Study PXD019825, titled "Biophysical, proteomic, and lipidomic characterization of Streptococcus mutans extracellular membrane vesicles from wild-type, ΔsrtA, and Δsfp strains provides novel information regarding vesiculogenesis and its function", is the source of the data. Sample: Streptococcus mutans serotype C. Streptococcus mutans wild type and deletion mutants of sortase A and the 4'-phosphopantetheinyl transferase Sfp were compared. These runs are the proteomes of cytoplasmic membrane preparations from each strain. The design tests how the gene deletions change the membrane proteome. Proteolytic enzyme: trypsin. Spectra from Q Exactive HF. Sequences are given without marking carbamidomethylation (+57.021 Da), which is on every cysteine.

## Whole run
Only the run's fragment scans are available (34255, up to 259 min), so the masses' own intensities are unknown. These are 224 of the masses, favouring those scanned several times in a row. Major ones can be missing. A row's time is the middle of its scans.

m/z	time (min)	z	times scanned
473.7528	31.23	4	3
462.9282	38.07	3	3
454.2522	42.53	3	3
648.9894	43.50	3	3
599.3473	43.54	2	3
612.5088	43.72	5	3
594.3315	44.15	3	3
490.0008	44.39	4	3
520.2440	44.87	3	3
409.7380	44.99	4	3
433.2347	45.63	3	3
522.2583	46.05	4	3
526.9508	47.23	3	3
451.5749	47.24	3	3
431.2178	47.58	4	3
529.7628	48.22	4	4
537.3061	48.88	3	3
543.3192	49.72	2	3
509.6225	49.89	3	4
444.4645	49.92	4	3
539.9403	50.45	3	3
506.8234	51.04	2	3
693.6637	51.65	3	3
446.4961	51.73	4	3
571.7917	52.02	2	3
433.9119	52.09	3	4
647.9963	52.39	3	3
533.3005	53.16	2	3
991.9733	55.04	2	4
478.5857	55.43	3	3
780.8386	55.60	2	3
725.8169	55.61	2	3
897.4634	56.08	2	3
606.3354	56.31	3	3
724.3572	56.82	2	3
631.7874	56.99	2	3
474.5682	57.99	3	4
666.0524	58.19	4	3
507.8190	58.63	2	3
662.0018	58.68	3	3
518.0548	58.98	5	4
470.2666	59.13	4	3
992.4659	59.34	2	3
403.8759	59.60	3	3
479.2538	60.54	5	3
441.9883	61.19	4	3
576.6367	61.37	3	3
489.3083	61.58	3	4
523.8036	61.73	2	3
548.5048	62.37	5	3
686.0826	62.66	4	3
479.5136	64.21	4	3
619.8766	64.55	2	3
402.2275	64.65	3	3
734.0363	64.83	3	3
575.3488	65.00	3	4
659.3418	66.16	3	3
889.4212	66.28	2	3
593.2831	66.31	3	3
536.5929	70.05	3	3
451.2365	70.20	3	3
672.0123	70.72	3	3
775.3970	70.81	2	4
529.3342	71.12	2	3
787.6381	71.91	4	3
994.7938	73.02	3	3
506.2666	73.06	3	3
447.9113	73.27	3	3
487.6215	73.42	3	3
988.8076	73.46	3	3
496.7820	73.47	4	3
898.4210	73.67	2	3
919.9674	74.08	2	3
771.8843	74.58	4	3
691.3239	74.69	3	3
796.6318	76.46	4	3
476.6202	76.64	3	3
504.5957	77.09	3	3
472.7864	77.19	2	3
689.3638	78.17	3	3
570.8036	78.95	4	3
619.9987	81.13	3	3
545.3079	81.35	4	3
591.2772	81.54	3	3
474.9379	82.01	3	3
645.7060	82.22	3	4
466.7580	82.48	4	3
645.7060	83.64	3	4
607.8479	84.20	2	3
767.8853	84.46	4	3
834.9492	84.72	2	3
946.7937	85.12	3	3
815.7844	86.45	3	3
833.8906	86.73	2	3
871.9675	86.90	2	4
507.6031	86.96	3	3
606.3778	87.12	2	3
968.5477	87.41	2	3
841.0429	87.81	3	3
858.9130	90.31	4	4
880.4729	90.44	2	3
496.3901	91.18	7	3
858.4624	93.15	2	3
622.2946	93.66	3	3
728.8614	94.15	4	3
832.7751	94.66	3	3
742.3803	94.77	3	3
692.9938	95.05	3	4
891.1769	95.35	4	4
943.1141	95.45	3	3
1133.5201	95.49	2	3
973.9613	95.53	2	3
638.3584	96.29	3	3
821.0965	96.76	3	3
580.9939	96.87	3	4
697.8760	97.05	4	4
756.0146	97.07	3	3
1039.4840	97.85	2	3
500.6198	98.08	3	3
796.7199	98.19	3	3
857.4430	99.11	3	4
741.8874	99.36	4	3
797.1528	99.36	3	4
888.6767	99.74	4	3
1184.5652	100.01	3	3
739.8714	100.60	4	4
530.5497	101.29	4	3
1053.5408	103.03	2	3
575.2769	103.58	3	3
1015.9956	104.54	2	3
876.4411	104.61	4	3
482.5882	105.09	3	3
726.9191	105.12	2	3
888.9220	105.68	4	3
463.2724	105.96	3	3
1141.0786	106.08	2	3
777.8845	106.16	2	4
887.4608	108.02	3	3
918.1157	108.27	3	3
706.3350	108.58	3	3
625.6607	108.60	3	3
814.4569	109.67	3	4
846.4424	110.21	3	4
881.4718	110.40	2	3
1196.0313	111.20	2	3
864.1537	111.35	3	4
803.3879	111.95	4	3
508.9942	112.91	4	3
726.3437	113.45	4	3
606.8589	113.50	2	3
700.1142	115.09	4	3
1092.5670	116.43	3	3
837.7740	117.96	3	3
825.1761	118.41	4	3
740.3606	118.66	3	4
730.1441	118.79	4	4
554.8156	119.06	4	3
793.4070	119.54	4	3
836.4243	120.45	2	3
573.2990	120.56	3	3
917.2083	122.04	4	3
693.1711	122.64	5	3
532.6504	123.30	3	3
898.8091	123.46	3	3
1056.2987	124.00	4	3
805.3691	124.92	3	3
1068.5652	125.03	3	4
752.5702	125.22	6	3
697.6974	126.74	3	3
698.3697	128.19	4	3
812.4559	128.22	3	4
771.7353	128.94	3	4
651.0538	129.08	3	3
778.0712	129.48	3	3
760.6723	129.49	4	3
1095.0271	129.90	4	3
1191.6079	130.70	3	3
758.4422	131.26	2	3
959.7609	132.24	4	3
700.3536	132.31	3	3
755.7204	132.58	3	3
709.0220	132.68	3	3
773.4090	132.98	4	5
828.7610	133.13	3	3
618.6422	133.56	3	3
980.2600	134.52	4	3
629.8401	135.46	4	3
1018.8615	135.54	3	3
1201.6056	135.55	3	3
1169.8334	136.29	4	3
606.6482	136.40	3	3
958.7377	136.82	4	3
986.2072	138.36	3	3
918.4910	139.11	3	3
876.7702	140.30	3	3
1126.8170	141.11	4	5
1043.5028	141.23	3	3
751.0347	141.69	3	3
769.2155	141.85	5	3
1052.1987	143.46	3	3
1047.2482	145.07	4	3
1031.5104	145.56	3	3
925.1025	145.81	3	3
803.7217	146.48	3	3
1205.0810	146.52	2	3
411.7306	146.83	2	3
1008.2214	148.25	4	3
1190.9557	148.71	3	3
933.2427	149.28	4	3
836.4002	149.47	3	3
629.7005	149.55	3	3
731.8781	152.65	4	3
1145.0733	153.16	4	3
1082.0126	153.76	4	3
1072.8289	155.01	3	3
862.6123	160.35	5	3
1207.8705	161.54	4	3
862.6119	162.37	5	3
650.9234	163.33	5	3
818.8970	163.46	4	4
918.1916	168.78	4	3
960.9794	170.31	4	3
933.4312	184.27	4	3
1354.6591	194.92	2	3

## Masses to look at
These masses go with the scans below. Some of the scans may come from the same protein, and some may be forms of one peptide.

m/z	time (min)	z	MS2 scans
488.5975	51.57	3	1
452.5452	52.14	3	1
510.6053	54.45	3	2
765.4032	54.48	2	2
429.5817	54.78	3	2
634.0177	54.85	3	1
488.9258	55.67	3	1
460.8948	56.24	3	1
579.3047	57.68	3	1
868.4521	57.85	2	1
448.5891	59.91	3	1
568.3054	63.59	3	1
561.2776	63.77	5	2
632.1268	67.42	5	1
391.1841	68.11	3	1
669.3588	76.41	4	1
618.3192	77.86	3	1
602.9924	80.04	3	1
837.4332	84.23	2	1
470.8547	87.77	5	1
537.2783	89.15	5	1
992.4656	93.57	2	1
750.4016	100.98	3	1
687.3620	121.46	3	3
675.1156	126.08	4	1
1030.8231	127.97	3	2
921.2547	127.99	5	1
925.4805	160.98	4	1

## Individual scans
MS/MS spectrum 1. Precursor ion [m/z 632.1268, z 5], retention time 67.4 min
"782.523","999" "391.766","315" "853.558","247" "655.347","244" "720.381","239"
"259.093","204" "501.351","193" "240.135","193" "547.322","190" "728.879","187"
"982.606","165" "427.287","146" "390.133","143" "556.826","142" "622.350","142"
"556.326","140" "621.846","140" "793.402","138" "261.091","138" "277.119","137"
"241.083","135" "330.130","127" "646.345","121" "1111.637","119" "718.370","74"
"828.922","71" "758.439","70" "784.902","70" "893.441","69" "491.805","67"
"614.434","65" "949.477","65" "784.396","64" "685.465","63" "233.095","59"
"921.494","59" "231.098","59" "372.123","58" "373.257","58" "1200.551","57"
First choice: EKKPAAHVFTAEFEAEEMEEAPAIKVVR
Posterior probability: 99%
Source protein: Ribosome hibernation promoting factor (raiA, A0AAX1K1E3)
Peak annotations:
231.098,int. EE-CO
233.095,int. EM-CO
240.135,b2-H2O
241.083,int. EE-H2O
259.093,int. EE
261.091,int. EM
277.119,int. EF
330.130,int. EAE
372.123,int. EEM-H2O
373.257,y3
390.133,int. EEM
391.766,y7^2
427.287,y8^2
491.805,y9^2
501.351,y4
547.322,y10-H2O^2
556.326,y10^2
556.826,y10^2 13C
614.434,y5
621.846,y11^2
622.350,y11^2 13C
646.345,b12-H2O^2
655.347,b12^2
685.465,y6
728.879,b13^2
782.523,y7
784.396,b14-H2O^2
784.902,b14-H2O^2 13C
793.402,b14^2
828.922,b15^2
853.558,y8
893.441,b16^2
982.606,y9
1111.637,y10

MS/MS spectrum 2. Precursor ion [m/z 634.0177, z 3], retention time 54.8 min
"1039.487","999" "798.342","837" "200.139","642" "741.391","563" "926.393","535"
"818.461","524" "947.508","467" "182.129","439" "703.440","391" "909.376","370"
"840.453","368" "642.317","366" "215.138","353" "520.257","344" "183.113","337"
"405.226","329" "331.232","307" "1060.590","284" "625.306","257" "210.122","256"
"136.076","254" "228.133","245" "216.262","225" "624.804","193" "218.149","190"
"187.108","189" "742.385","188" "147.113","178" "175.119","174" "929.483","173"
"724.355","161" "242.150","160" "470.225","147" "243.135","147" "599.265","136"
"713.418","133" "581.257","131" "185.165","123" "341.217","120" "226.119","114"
First choice: VKNGQDVVLEDGTTIIAK
Posterior probability: 99%
Source protein: Ribonuclease Z (rnz, Q8DT90)
Peak annotations:
147.113,y1
200.139,y2-H2O
218.149,y2
331.232,y3
625.306,b6-NH3
642.317,b6
703.440,y7
724.355,b7-NH3
741.391,b7
818.461,y8
840.453,b8
929.483,y9-H2O
947.508,y9
1060.590,y10
Likely also present: QVLQYDDVMR, 2+, precursor 633.81. Ions: y1 175.119, b2 228.133, b3 341.217, y3 405.226, y4 520.257, y6 798.342, y8 1039.487

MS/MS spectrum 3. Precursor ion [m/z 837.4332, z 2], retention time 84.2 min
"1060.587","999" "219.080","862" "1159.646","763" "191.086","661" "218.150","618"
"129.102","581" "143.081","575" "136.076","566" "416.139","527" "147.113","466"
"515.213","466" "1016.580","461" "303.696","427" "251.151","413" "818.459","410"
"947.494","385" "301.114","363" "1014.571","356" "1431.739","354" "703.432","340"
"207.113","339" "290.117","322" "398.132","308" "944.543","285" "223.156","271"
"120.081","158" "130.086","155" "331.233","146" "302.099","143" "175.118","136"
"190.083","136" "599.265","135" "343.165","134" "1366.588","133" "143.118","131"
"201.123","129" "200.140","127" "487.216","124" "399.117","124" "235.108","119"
Relative to scan 2, this peptide measures about 226.18 Da lighter. The peaks in common include scan 2's y1, y2, y3, y7, y8, y9 and y10. Moved by the same mass: scan 2's b6 to 416.139 (b4 here), b7 to 515.213 (b5 here).
First choice: N[+0.9840]GQDVVLEDGTTIIAK
Posterior probability: 90%
Alternative assignments: NGQ[+0.9840]DVVLEDGTTIIAK (confidence 5%)
Source protein: Ribonuclease Z (rnz, Q8DT90)
Peak annotations (top candidate):
129.102,y1-H2O
130.086,y1-NH3
147.113,y1
200.140,y2-H2O
201.123,y2-NH3
218.150,y2
301.114,b3
302.099,int. EDG
331.233,y3
398.132,b4-H2O
399.117,b4-NH3
416.139,b4
487.216,a5
515.213,b5
703.432,y7
818.459,y8
947.494,y9
1060.587,y10
1159.646,y11

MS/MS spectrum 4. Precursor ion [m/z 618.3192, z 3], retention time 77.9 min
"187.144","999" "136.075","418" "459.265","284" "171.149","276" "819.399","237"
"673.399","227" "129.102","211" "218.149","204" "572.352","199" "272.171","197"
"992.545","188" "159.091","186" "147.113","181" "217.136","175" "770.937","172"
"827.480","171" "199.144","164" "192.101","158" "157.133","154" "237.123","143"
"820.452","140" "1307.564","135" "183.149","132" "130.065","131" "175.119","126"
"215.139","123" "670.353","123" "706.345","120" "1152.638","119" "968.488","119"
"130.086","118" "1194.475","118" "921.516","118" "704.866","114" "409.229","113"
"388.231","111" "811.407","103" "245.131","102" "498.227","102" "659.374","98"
First choice: YTPSNQAVATFTLAVNR
Posterior probability: 90%
Source protein: Single-stranded DNA-binding protein (ssb, Q8DSD8)
Peak annotations:
136.075,immonium Y
175.119,y1
237.123,a2
388.231,y3
459.265,y4
498.227,int. PSNQA
572.352,y5
673.399,y6
921.516,y8
992.545,y9

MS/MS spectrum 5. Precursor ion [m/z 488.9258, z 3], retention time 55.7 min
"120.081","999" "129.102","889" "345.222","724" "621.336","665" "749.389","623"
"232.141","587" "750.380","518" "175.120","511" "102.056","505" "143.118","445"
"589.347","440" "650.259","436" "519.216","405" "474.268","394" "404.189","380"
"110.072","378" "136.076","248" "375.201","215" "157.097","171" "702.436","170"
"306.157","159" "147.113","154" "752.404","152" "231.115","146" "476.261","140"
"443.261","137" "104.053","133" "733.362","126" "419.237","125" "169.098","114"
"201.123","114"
First choice: IPAHIGIIMDGN[+0.9840]GR
Posterior probability: 98%
Source protein: Isoprenyl transferase (uppS, Q8DSJ7)
Peak annotations:
104.053,immonium M
110.072,immonium H
175.120,y1
232.141,y2
306.157,int. PAH
404.189,y4
419.237,b4
476.261,int. PAHIG
519.216,y5
589.347,b6
650.259,y6
702.436,b7

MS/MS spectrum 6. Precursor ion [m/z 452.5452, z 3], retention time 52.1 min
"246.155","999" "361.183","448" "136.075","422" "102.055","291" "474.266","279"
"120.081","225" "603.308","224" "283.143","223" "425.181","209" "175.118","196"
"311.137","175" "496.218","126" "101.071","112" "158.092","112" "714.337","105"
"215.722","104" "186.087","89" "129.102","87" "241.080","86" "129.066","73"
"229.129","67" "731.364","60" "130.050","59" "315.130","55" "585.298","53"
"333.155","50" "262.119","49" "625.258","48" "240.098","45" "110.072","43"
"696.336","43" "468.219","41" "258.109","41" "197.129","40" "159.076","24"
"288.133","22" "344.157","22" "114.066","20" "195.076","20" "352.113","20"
First choice: YFNAEQELDAR
Posterior probability: 99%
Source protein: Ribosome hibernation promoting factor (raiA, A0AAX1K1E3)
Peak annotations:
101.071,immonium Q
102.055,immonium E
120.081,immonium F
136.075,immonium Y
158.092,y1-NH3
175.118,y1
186.087,int. NA
229.129,y2-NH3
240.098,int. EQ-H2O
246.155,y2
258.109,int. EQ
262.119,int. FN
283.143,a2
311.137,b2
315.130,int. NAE
333.155,int. FNA
344.157,y3-NH3
361.183,y3
425.181,b3
468.219,a4
474.266,y4
496.218,b4
585.298,y5-H2O
603.308,y5
625.258,b5
714.337,y6-NH3
731.364,y6

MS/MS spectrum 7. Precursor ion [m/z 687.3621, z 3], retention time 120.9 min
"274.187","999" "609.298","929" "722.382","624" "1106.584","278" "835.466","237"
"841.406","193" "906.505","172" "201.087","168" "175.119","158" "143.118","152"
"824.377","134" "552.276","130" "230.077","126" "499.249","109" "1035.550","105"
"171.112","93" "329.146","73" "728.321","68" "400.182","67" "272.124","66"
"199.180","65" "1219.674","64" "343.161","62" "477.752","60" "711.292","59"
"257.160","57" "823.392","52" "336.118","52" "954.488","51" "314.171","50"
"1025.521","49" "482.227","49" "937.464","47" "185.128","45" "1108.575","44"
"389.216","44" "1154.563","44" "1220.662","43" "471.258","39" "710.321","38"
First choice: unassigned

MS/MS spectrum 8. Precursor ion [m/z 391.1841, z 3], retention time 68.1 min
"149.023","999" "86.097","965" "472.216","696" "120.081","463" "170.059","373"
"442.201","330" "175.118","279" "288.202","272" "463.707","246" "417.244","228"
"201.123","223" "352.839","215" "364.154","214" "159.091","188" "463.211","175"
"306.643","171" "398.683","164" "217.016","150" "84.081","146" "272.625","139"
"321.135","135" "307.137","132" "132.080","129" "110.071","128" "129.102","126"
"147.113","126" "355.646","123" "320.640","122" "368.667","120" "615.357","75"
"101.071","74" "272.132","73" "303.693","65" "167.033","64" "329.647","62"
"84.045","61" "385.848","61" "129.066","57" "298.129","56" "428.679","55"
First choice: unidentified

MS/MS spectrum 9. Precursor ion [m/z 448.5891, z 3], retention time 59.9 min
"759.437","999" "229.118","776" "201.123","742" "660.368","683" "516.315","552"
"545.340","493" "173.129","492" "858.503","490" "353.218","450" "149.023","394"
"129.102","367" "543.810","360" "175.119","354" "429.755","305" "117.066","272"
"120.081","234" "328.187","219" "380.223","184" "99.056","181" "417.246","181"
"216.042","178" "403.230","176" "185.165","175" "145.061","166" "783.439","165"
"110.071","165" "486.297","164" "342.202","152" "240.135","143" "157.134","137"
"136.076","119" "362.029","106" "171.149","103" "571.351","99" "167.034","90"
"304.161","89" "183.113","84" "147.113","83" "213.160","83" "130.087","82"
First choice: GSIDLVVDKIER
Posterior probability: 99%
Source protein: Ribosome hibernation promoting factor (raiA, A0AAX1K1E3)
Peak annotations:
117.066,a2
145.061,b2
173.129,int. SI-CO
175.119,y1
183.113,int. SI-H2O
185.165,int. LV-CO
201.123,int. SI
213.160,int. LV
229.118,int. ID
240.135,b3-H2O
304.161,y2
328.187,int. DLV
342.202,int. IDL
380.223,y6^2
417.246,y3
429.755,y7^2
486.297,y8^2
543.810,y9^2
545.340,y4
660.368,y5
759.437,y6
858.503,y7

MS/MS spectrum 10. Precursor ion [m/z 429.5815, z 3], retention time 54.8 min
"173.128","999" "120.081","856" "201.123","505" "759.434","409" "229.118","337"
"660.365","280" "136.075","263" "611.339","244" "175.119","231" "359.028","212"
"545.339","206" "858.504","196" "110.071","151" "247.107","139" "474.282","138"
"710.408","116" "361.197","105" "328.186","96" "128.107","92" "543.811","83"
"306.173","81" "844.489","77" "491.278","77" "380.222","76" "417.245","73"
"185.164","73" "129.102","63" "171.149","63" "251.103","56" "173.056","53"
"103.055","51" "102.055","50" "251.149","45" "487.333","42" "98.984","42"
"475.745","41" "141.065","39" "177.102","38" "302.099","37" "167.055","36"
Against scan 9, this peptide measures about 57.02 Da lighter. Shared peaks include scan 9's y1, y3, y4, y5, y6, y6^2, y7 and y9^2.
First choice: SIDLVVDKIER
Posterior probability: 99%
Source protein: Ribosome hibernation promoting factor (raiA, A0AAX1K1E3)
Peak annotations:
102.055,immonium E
173.128,a2
175.119,y1
201.123,b2
229.118,int. ID
328.186,int. DLV
380.222,y6^2
417.245,y3
543.811,y9^2
545.339,y4
660.365,y5
759.434,y6
858.504,y7

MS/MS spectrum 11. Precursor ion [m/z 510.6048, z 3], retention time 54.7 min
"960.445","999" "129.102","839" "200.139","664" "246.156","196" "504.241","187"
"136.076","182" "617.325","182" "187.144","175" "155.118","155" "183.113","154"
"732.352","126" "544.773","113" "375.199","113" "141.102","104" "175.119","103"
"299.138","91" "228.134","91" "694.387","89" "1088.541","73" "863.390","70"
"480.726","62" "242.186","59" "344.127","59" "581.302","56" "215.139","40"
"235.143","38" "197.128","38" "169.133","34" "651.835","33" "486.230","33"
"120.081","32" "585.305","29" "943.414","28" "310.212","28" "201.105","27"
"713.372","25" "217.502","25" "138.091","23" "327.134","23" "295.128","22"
First choice: NITLKPMDIEEAR
Posterior probability: 99%
Source protein: Ribosome hibernation promoting factor (raiA, A0AAX1K1E3)
Peak annotations:
175.119,y1
187.144,int. IT-CO
197.128,int. IT-H2O
200.139,a2
215.139,int. IT
228.134,b2
242.186,int. LK
246.156,y2
344.127,int. PMD
375.199,y3
480.726,y8^2
486.230,y4-H2O
504.241,y4
544.773,y9^2
617.325,y5
651.835,y11^2
732.352,y6
863.390,y7
943.414,y8-NH3
960.445,y8
1088.541,y9

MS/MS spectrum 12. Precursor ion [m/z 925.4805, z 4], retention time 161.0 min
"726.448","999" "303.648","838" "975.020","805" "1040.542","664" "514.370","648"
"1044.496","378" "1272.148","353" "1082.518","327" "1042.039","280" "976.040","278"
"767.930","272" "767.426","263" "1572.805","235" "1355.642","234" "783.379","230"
First choice: FNPGDITEGLIADYLMTSNLPYLYRDPDLIIR
Posterior probability: 60%
Source protein: Isoprenyl transferase (uppS, Q8DSJ7), if the peptide is right
Peak annotations:
514.370,y4
726.448,y6
767.426,y12^2
767.930,y12^2 13C
975.020,y16^2
1040.542,y17^2
1044.496,b10

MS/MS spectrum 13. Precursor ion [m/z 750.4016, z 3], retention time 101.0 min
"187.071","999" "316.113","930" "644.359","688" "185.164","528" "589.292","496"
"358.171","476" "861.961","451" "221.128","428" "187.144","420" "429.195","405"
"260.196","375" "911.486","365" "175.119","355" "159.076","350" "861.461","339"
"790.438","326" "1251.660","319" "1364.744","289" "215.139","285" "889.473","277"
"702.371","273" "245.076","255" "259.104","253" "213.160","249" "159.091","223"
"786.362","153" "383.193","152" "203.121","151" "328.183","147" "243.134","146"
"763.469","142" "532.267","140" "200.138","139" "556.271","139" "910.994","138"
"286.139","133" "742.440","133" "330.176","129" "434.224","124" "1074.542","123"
First choice: ADELVGSNVIDKNMYNLLLK
Posterior probability: 99%
Source protein: DUF4071 domain-containing protein (SMU_606, Q8DV93)
Peak annotations:
159.076,a2
187.071,b2
187.144,y3^2
259.104,int. GSN
260.196,y2
316.113,b3
328.183,int. VID
358.171,int. DKN
429.195,b4
763.469,y6
786.362,b8
861.461,y15^2
861.961,y15^2 13C
910.994,y16^2
1251.660,y10
1364.744,y11

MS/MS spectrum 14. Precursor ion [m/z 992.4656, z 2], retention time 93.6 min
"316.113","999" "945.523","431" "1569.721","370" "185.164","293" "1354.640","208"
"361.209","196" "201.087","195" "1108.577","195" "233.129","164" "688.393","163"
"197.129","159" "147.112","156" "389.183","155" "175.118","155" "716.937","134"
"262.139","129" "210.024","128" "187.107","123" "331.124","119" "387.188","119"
First choice: AEDVSQDMYGSIDLVVDK
Posterior probability: 99%
Source protein: Ribosome hibernation promoting factor (raiA, A0AAX1K1E3)
Peak annotations:
147.112,y1
187.107,int. VS
201.087,b2
262.139,y2
316.113,b3
331.124,int. SQD
361.209,y3
688.393,y6
945.523,y9
1108.577,y10
1354.640,y12
1569.721,y14

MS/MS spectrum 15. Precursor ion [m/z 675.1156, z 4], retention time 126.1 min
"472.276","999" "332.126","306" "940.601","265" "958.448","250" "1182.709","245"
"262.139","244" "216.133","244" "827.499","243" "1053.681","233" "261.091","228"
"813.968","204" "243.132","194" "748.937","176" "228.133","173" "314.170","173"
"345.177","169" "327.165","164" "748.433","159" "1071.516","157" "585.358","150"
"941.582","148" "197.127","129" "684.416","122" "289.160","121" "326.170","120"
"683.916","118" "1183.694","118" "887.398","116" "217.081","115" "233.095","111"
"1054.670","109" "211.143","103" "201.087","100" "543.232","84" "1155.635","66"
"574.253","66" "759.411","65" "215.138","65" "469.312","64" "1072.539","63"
First choice: SKEPTQTDALMEALEIINKLPLDK
Posterior probability: 99%
Source protein: DUF4071 domain-containing protein (SMU_606, Q8DV93)
Peak annotations:
201.087,int. EA
211.143,int. LP
215.138,int. LE-CO
216.133,b2
217.081,int. TD
228.133,int. IN
233.095,int. ME-CO
243.132,int. LE
261.091,int. ME
262.139,y2
314.170,int. EAL
326.170,int. PLD
327.165,b3-H2O
332.126,int. MEA
345.177,b3
469.312,int. IINK
472.276,y4
585.358,y5
683.916,y12^2
684.416,y12^2 13C
748.433,y13^2
748.937,y13^2 13C
813.968,y14^2
827.499,y7
887.398,b8
958.448,b9
1053.681,y9
1071.516,b10
1182.709,y10

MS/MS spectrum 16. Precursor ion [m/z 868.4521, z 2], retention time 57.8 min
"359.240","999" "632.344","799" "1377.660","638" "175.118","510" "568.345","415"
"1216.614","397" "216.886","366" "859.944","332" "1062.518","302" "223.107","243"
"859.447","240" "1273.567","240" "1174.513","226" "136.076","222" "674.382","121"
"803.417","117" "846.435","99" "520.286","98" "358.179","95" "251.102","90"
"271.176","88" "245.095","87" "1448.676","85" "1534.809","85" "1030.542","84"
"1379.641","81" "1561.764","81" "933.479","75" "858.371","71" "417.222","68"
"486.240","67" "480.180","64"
First choice: YSIRGENIEVTDAIR
Posterior probability: 99%
Source protein: Ribosome hibernation promoting factor (raiA, A0AAX1K1E3)
Peak annotations:
136.076,immonium Y
175.118,y1
223.107,a2
251.102,b2
271.176,y2-NH3
359.240,y3
520.286,b4
674.382,y6
803.417,y7
859.447,prec-H2O^2
859.944,prec-NH3^2
933.479,b8
1030.542,y9
1062.518,b9
1216.614,y11
1377.660,b12

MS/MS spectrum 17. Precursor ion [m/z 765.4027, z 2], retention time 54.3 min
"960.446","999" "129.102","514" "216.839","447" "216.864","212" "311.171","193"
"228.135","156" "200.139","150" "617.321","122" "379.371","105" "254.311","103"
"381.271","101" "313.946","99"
The same neutral mass as scan 11, in a different charge state and at about the same time. Recurring here: scan 11's b2, y5 and y8.
First choice: NITLKPMDIEEAR
Posterior probability: 90%
Source protein: Ribosome hibernation promoting factor (raiA, A0AAX1K1E3)
Peak annotations:
200.139,a2
228.135,b2
311.171,b3-H2O
617.321,y5
960.446,y8

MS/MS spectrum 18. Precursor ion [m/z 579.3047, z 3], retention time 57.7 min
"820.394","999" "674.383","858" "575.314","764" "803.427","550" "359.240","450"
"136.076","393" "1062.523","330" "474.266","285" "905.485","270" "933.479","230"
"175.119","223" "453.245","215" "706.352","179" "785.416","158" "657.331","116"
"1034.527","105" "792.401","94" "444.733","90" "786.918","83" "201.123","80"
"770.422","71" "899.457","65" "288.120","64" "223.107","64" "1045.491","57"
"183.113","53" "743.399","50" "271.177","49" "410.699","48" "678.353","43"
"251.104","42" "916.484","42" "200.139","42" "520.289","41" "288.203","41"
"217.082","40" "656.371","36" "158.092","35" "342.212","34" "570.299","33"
The same neutral mass as scan 16, in a different charge state and at about the same time. Shared peaks include that scan's b2, b4, b8, b9, y1, y3, y6 and y7.
First choice: YSIRGENIEVTDAIR
Posterior probability: 99%
Source protein: Ribosome hibernation promoting factor (raiA, A0AAX1K1E3)
Peak annotations:
136.076,immonium Y
158.092,y1-NH3
175.119,y1
183.113,int. SI-H2O
201.123,int. SI
217.082,int. TD
223.107,a2
251.104,b2
271.177,y2-NH3
288.120,int. TDA
288.203,y2
342.212,y3-NH3
359.240,y3
410.699,b7^2
474.266,y4
520.289,b4
575.314,y5
656.371,y6-H2O
674.383,y6
678.353,y12-NH3^2
706.352,b6
743.399,y13^2
785.416,y7-H2O
786.918,y14^2
792.401,a7
803.427,y7
820.394,b7
905.485,a8
933.479,b8
1034.527,a9
1045.491,b9-NH3
1062.523,b9

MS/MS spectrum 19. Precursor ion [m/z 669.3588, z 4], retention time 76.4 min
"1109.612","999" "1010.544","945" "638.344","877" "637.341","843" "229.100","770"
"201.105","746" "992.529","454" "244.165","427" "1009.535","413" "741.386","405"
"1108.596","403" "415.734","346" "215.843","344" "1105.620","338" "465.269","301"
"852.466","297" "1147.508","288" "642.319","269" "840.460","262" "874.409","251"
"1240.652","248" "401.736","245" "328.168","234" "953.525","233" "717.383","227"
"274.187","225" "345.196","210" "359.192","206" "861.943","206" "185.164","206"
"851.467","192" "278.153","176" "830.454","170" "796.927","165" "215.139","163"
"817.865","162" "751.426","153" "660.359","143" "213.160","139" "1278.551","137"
Compared with scan 2, this peptide measures about 774.37 Da heavier. Recurring here: that scan's b6, b7 and b8. Moved by the same mass: scan 2's y2 to 992.529 (y9 here), y3 to 1105.620 (y10 here).
First choice: VKNGQDVVLEDGTTIIAKDYISAPK
Posterior probability: 90%
Source protein: Ribonuclease Z (rnz, Q8DT90)
Peak annotations:
244.165,y2
642.319,b6
741.386,b7
796.927,y15^2
840.460,b8
992.529,y9
1105.620,y10

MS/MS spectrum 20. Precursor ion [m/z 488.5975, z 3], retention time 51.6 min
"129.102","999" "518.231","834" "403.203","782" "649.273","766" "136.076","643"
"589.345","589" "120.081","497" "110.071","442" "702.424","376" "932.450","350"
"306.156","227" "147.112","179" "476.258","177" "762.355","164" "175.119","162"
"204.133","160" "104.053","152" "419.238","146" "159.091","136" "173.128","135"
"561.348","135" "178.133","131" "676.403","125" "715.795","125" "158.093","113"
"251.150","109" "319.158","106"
Relative to scan 5, the neutral mass is about 0.98 Da lighter. Recurring here: that scan's b4, b6, b7 and y1. Moved by the same mass: scan 5's y4 to 403.203, y5 to 518.231, y6 to 649.273.
First choice: IPAHIGIIMDGNGR
Posterior probability: 99%
Source protein: Isoprenyl transferase (uppS, Q8DSJ7)
Peak annotations:
104.053,immonium M
110.071,immonium H
158.093,y1-NH3
175.119,y1
251.150,int. HI
306.156,int. PAH
403.203,y4
419.238,b4
476.258,int. PAHIG
518.231,y5
561.348,a6
589.345,b6
649.273,y6
702.424,b7
762.355,y7
932.450,y9

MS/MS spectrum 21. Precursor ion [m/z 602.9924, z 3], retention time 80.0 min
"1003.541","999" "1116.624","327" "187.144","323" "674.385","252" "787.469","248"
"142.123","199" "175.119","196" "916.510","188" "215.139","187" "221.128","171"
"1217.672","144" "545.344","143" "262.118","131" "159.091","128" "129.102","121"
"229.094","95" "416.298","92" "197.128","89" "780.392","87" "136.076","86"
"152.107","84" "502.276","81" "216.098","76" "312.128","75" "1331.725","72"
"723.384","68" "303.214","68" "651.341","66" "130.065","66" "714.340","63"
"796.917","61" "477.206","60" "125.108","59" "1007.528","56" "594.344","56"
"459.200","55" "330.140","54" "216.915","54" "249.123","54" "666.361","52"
First choice: LTFNNTISELEEIKR
Posterior probability: 99%
Source protein: DUF4071 domain-containing protein (SMU_606, Q8DV93)
Peak annotations:
175.119,y1
187.144,a2
197.128,b2-H2O
215.139,b2
216.098,int. NT
221.128,int. TF-CO
229.094,int. NN
249.123,int. TF
262.118,int. FN
303.214,y2
312.128,int. NNT-H2O
330.140,int. NNT
416.298,y3
477.206,int. TFNN
502.276,y8^2
545.344,y4
666.361,y11^2
674.385,y5
723.384,y12^2
787.469,y6
796.917,y13^2
916.510,y7
1003.541,y8
1116.624,y9
1217.672,y10
1331.725,y11

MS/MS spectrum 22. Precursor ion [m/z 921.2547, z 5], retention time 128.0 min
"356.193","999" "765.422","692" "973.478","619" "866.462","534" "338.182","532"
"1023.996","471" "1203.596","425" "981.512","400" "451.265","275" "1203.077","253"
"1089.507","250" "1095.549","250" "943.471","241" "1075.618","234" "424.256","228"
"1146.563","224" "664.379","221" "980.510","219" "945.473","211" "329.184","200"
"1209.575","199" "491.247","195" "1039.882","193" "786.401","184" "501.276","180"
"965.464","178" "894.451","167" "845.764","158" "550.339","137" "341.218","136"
First choice: NITLKPMDIEEARLQMDLLGHDFFIYTDANDNTTNVLYR as its M+2 isotope
Posterior probability: 70%
Alternative assignments: N[+0.9840]ITLKPMDIEEARLQMDLLGHDFFIYTDANDNTTNVLYR as its M+1 isotope (confidence 10%); NITLKPMDIEEARLQ[+0.9840]MDLLGHDFFIYTDANDNTTNVLYR as its M+1 isotope (confidence 5%)
Source protein: Ribosome hibernation promoting factor (raiA, A0AAX1K1E3)
Peak annotations (top candidate):
329.184,b3
338.182,y2
424.256,b4-H2O
451.265,y3
550.339,y4
664.379,y5
765.422,y6
866.462,y7
894.451,b23^3
943.471,b24^3
980.510,y8
981.512,y8 13C
1095.549,y9
1209.575,y10

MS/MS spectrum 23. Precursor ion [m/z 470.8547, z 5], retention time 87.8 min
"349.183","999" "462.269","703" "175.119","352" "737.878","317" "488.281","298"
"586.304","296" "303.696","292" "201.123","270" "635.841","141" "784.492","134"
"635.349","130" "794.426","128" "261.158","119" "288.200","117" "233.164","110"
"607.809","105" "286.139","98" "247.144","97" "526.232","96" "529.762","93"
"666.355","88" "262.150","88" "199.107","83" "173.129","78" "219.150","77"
First choice: IFITHLHGDHVFGLPGFLSSR
Posterior probability: 99%
Source protein: Ribonuclease Z (rnz, Q8DT90)
Peak annotations:
173.129,int. LS-CO
175.119,y1
201.123,int. LS
219.150,int. VF-CO
233.164,a2
247.144,int. VF
261.158,b2
262.150,y2
349.183,y3
462.269,y4
586.304,b10^2
635.841,b11^2
666.355,y6
737.878,b13^2
794.426,b14^2

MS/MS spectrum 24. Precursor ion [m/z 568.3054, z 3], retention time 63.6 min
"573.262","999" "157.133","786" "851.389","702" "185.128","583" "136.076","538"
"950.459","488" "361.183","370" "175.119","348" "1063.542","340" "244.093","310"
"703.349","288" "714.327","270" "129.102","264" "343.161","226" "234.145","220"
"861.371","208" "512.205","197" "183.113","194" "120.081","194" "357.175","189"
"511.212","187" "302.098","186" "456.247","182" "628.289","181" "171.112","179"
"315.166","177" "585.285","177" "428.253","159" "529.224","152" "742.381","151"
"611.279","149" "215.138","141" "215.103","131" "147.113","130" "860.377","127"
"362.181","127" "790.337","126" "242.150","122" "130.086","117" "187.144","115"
First choice: LALGADVLVHESTYSK
Posterior probability: 99%
Source protein: Ribonuclease Z (rnz, Q8DT90)
Peak annotations:
129.102,y1-H2O
130.086,y1-NH3
136.076,immonium Y
147.113,y1
157.133,a2
171.112,int. LG
185.128,b2
215.103,int. DV
234.145,y2
242.150,int. ALG
244.093,int. GAD
343.161,int. GADV
357.175,int. LGAD
585.285,y5
703.349,y13^2
714.327,y6
851.389,y7
950.459,y8
1063.542,y9

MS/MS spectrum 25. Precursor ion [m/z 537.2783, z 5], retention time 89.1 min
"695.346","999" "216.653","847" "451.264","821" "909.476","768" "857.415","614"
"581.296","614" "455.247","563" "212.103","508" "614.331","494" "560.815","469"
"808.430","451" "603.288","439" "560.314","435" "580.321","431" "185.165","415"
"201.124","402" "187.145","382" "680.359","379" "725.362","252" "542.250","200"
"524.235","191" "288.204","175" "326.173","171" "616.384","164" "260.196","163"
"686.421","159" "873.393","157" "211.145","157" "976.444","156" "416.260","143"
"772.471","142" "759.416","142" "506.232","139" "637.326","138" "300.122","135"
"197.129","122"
First choice: TKDIMNHFFAFPNPITLDNYKR
Posterior probability: 90%
Source protein: Multiple sugar-binding transport system permease protein MsmG (msmG, Q00751)
Peak annotations:
455.247,y7^2
560.314,y9^2
560.815,y9^2 13C
580.321,y4
603.288,b10^2
695.346,y5
725.362,b12^2
808.430,y6
909.476,y7

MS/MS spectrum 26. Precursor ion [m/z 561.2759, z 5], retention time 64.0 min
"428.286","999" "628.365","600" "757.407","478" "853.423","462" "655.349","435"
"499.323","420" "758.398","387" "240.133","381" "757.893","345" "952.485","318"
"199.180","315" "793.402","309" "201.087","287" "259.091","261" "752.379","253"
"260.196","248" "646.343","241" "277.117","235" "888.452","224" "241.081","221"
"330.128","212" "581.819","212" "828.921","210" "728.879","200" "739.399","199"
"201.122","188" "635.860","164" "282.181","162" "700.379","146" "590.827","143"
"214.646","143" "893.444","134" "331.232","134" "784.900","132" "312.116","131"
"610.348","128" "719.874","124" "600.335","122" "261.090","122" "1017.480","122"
Compared with scan 1, this peptide measures about 354.25 Da lighter. Recurring here: that scan's b12^2, b13^2, b14^2, b15^2 and b16^2. Moved by the same mass: that scan's y9 to 628.365 (y6 here).
First choice: EKKPAAHVFTAEFEAEEMEEAPAIK
Posterior probability: 90%
Source protein: Ribosome hibernation promoting factor (raiA, A0AAX1K1E3)
Peak annotations:
201.087,int. AE
214.646,y4^2
240.133,b2-H2O
241.081,int. EE-H2O
259.091,int. EE
260.196,y2
261.090,int. EM
277.117,int. EF
282.181,int. PAI
312.116,int. EAE-H2O
330.128,int. EAE
331.232,y3
428.286,y4
499.323,y5
581.819,b11-H2O^2
590.827,b11^2
628.365,y6
646.343,b12-H2O^2
655.349,b12^2
719.874,b13-H2O^2
728.879,b13^2
739.399,y7-H2O
757.407,y7
793.402,b14^2
828.921,b15^2
888.452,y8
893.444,b16^2

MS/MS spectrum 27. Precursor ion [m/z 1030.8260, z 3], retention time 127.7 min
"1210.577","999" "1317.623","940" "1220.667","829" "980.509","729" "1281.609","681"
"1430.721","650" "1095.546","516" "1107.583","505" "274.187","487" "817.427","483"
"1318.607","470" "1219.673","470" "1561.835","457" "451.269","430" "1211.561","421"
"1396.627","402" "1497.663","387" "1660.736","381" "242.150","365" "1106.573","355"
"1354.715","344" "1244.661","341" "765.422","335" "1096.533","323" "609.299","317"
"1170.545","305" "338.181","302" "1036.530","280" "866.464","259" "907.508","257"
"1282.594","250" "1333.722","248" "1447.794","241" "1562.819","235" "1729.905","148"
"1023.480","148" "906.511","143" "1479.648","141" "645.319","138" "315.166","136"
First choice: LQMDLLGHDFFIYTDAN[+0.9840]DNTTNVLYR
Posterior probability: 95%
Source protein: Ribosome hibernation promoting factor (raiA, A0AAX1K1E3)
Peak annotations:
242.150,b2
315.166,int. TNV
338.181,y2
451.269,y3
765.422,y6
866.464,y7
980.509,y8
1023.480,b9
1095.546,y9
1170.545,b10
1210.577,y10
1281.609,y11
1317.623,b11
1396.627,y12
1430.721,b12
1479.648,y13-H2O
1497.663,y13
1660.736,y14

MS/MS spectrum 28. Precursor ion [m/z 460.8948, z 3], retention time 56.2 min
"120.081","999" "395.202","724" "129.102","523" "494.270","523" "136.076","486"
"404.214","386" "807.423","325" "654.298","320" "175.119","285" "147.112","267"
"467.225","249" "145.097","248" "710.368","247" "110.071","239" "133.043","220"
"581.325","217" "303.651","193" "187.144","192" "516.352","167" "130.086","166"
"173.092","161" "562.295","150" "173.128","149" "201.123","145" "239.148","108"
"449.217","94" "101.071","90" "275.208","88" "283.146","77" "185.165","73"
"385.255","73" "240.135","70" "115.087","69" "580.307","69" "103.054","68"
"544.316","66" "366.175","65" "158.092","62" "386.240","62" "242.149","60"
First choice: LDHTIFCVGYR
Posterior probability: 99%
Source protein: Ribonuclease Z (rnz, Q8DT90)
Peak annotations:
110.071,immonium H
120.081,immonium F
133.043,immonium C(cam)
136.076,immonium Y
158.092,y1-NH3
175.119,y1
201.123,a2
366.175,b3
395.202,y3
449.217,b4-H2O
467.225,b4
494.270,y4
562.295,b5-H2O
580.307,b5
654.298,y5

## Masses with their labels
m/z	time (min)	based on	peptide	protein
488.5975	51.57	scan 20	IPAHIGIIMDGNGR	uppS
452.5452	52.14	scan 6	YFNAEQELDAR	raiA
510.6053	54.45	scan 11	NITLKPMDIEEAR	raiA
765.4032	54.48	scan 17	NITLKPMDIEEAR	raiA
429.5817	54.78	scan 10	SIDLVVDKIER	raiA
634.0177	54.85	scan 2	VKNGQDVVLEDGTTIIAK	rnz
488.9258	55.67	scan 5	IPAHIGIIMDGN[+0.9840]GR	uppS
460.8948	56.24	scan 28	LDHTIFCVGYR	rnz
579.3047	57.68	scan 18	YSIRGENIEVTDAIR	raiA
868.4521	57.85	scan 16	YSIRGENIEVTDAIR	raiA
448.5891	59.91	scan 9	GSIDLVVDKIER	raiA
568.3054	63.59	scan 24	LALGADVLVHESTYSK	rnz
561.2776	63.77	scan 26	EKKPAAHVFTAEFEAEEMEEAPAIK	raiA
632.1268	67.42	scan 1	EKKPAAHVFTAEFEAEEMEEAPAIKVVR	raiA
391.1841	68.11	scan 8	unknown	-
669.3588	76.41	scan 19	VKNGQDVVLEDGTTIIAKDYISAPK	rnz
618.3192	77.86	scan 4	YTPSNQAVATFTLAVNR	ssb
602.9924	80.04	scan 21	LTFNNTISELEEIKR	DUF4071 domain-containing protein (Q8DV93)
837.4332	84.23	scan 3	N[+0.9840]GQDVVLEDGTTIIAK (site uncertain)	rnz
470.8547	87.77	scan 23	IFITHLHGDHVFGLPGFLSSR	rnz
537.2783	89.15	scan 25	TKDIMNHFFAFPNPITLDNYKR	msmG
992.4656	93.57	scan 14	AEDVSQDMYGSIDLVVDK	raiA
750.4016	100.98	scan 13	ADELVGSNVIDKNMYNLLLK	DUF4071 domain-containing protein (Q8DV93)
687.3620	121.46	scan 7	unknown	-
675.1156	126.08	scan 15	SKEPTQTDALMEALEIINKLPLDK	DUF4071 domain-containing protein (Q8DV93)
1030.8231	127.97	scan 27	LQMDLLGHDFFIYTDAN[+0.9840]DNTTNVLYR	raiA
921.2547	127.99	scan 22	NITLKPMDIEEARLQMDLLGHDFFIYTDANDNTTNVLYR as its M+2 isotope (uncertain)	raiA
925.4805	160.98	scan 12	FNPGDITEGLIADYLMTSNLPYLYRDPDLIIR (uncertain)	uppS, if the peptide is right

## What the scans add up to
- Scans 1, 6, 9, 10, 11, 14, 16, 17, 18, 22, 26 and 27: 10 peptides of Ribosome hibernation promoting factor (raiA, A0AAX1K1E3). These scans cover residues 4-18, 31-41, 67-87, 102-129 and 132-170 of its 182 residues.
- Scans 2, 3, 19, 23, 24 and 28: 6 peptides of Ribonuclease Z (rnz, Q8DT90). These scans cover residues 59-79, 143-153, 182-206 and 226-241 of its 309 residues.
- Scans 13, 15 and 21: 3 peptides of DUF4071 domain-containing protein (SMU_606, Q8DV93). These scans cover residues 51-70, 240-263 and 395-409 of its 415 residues.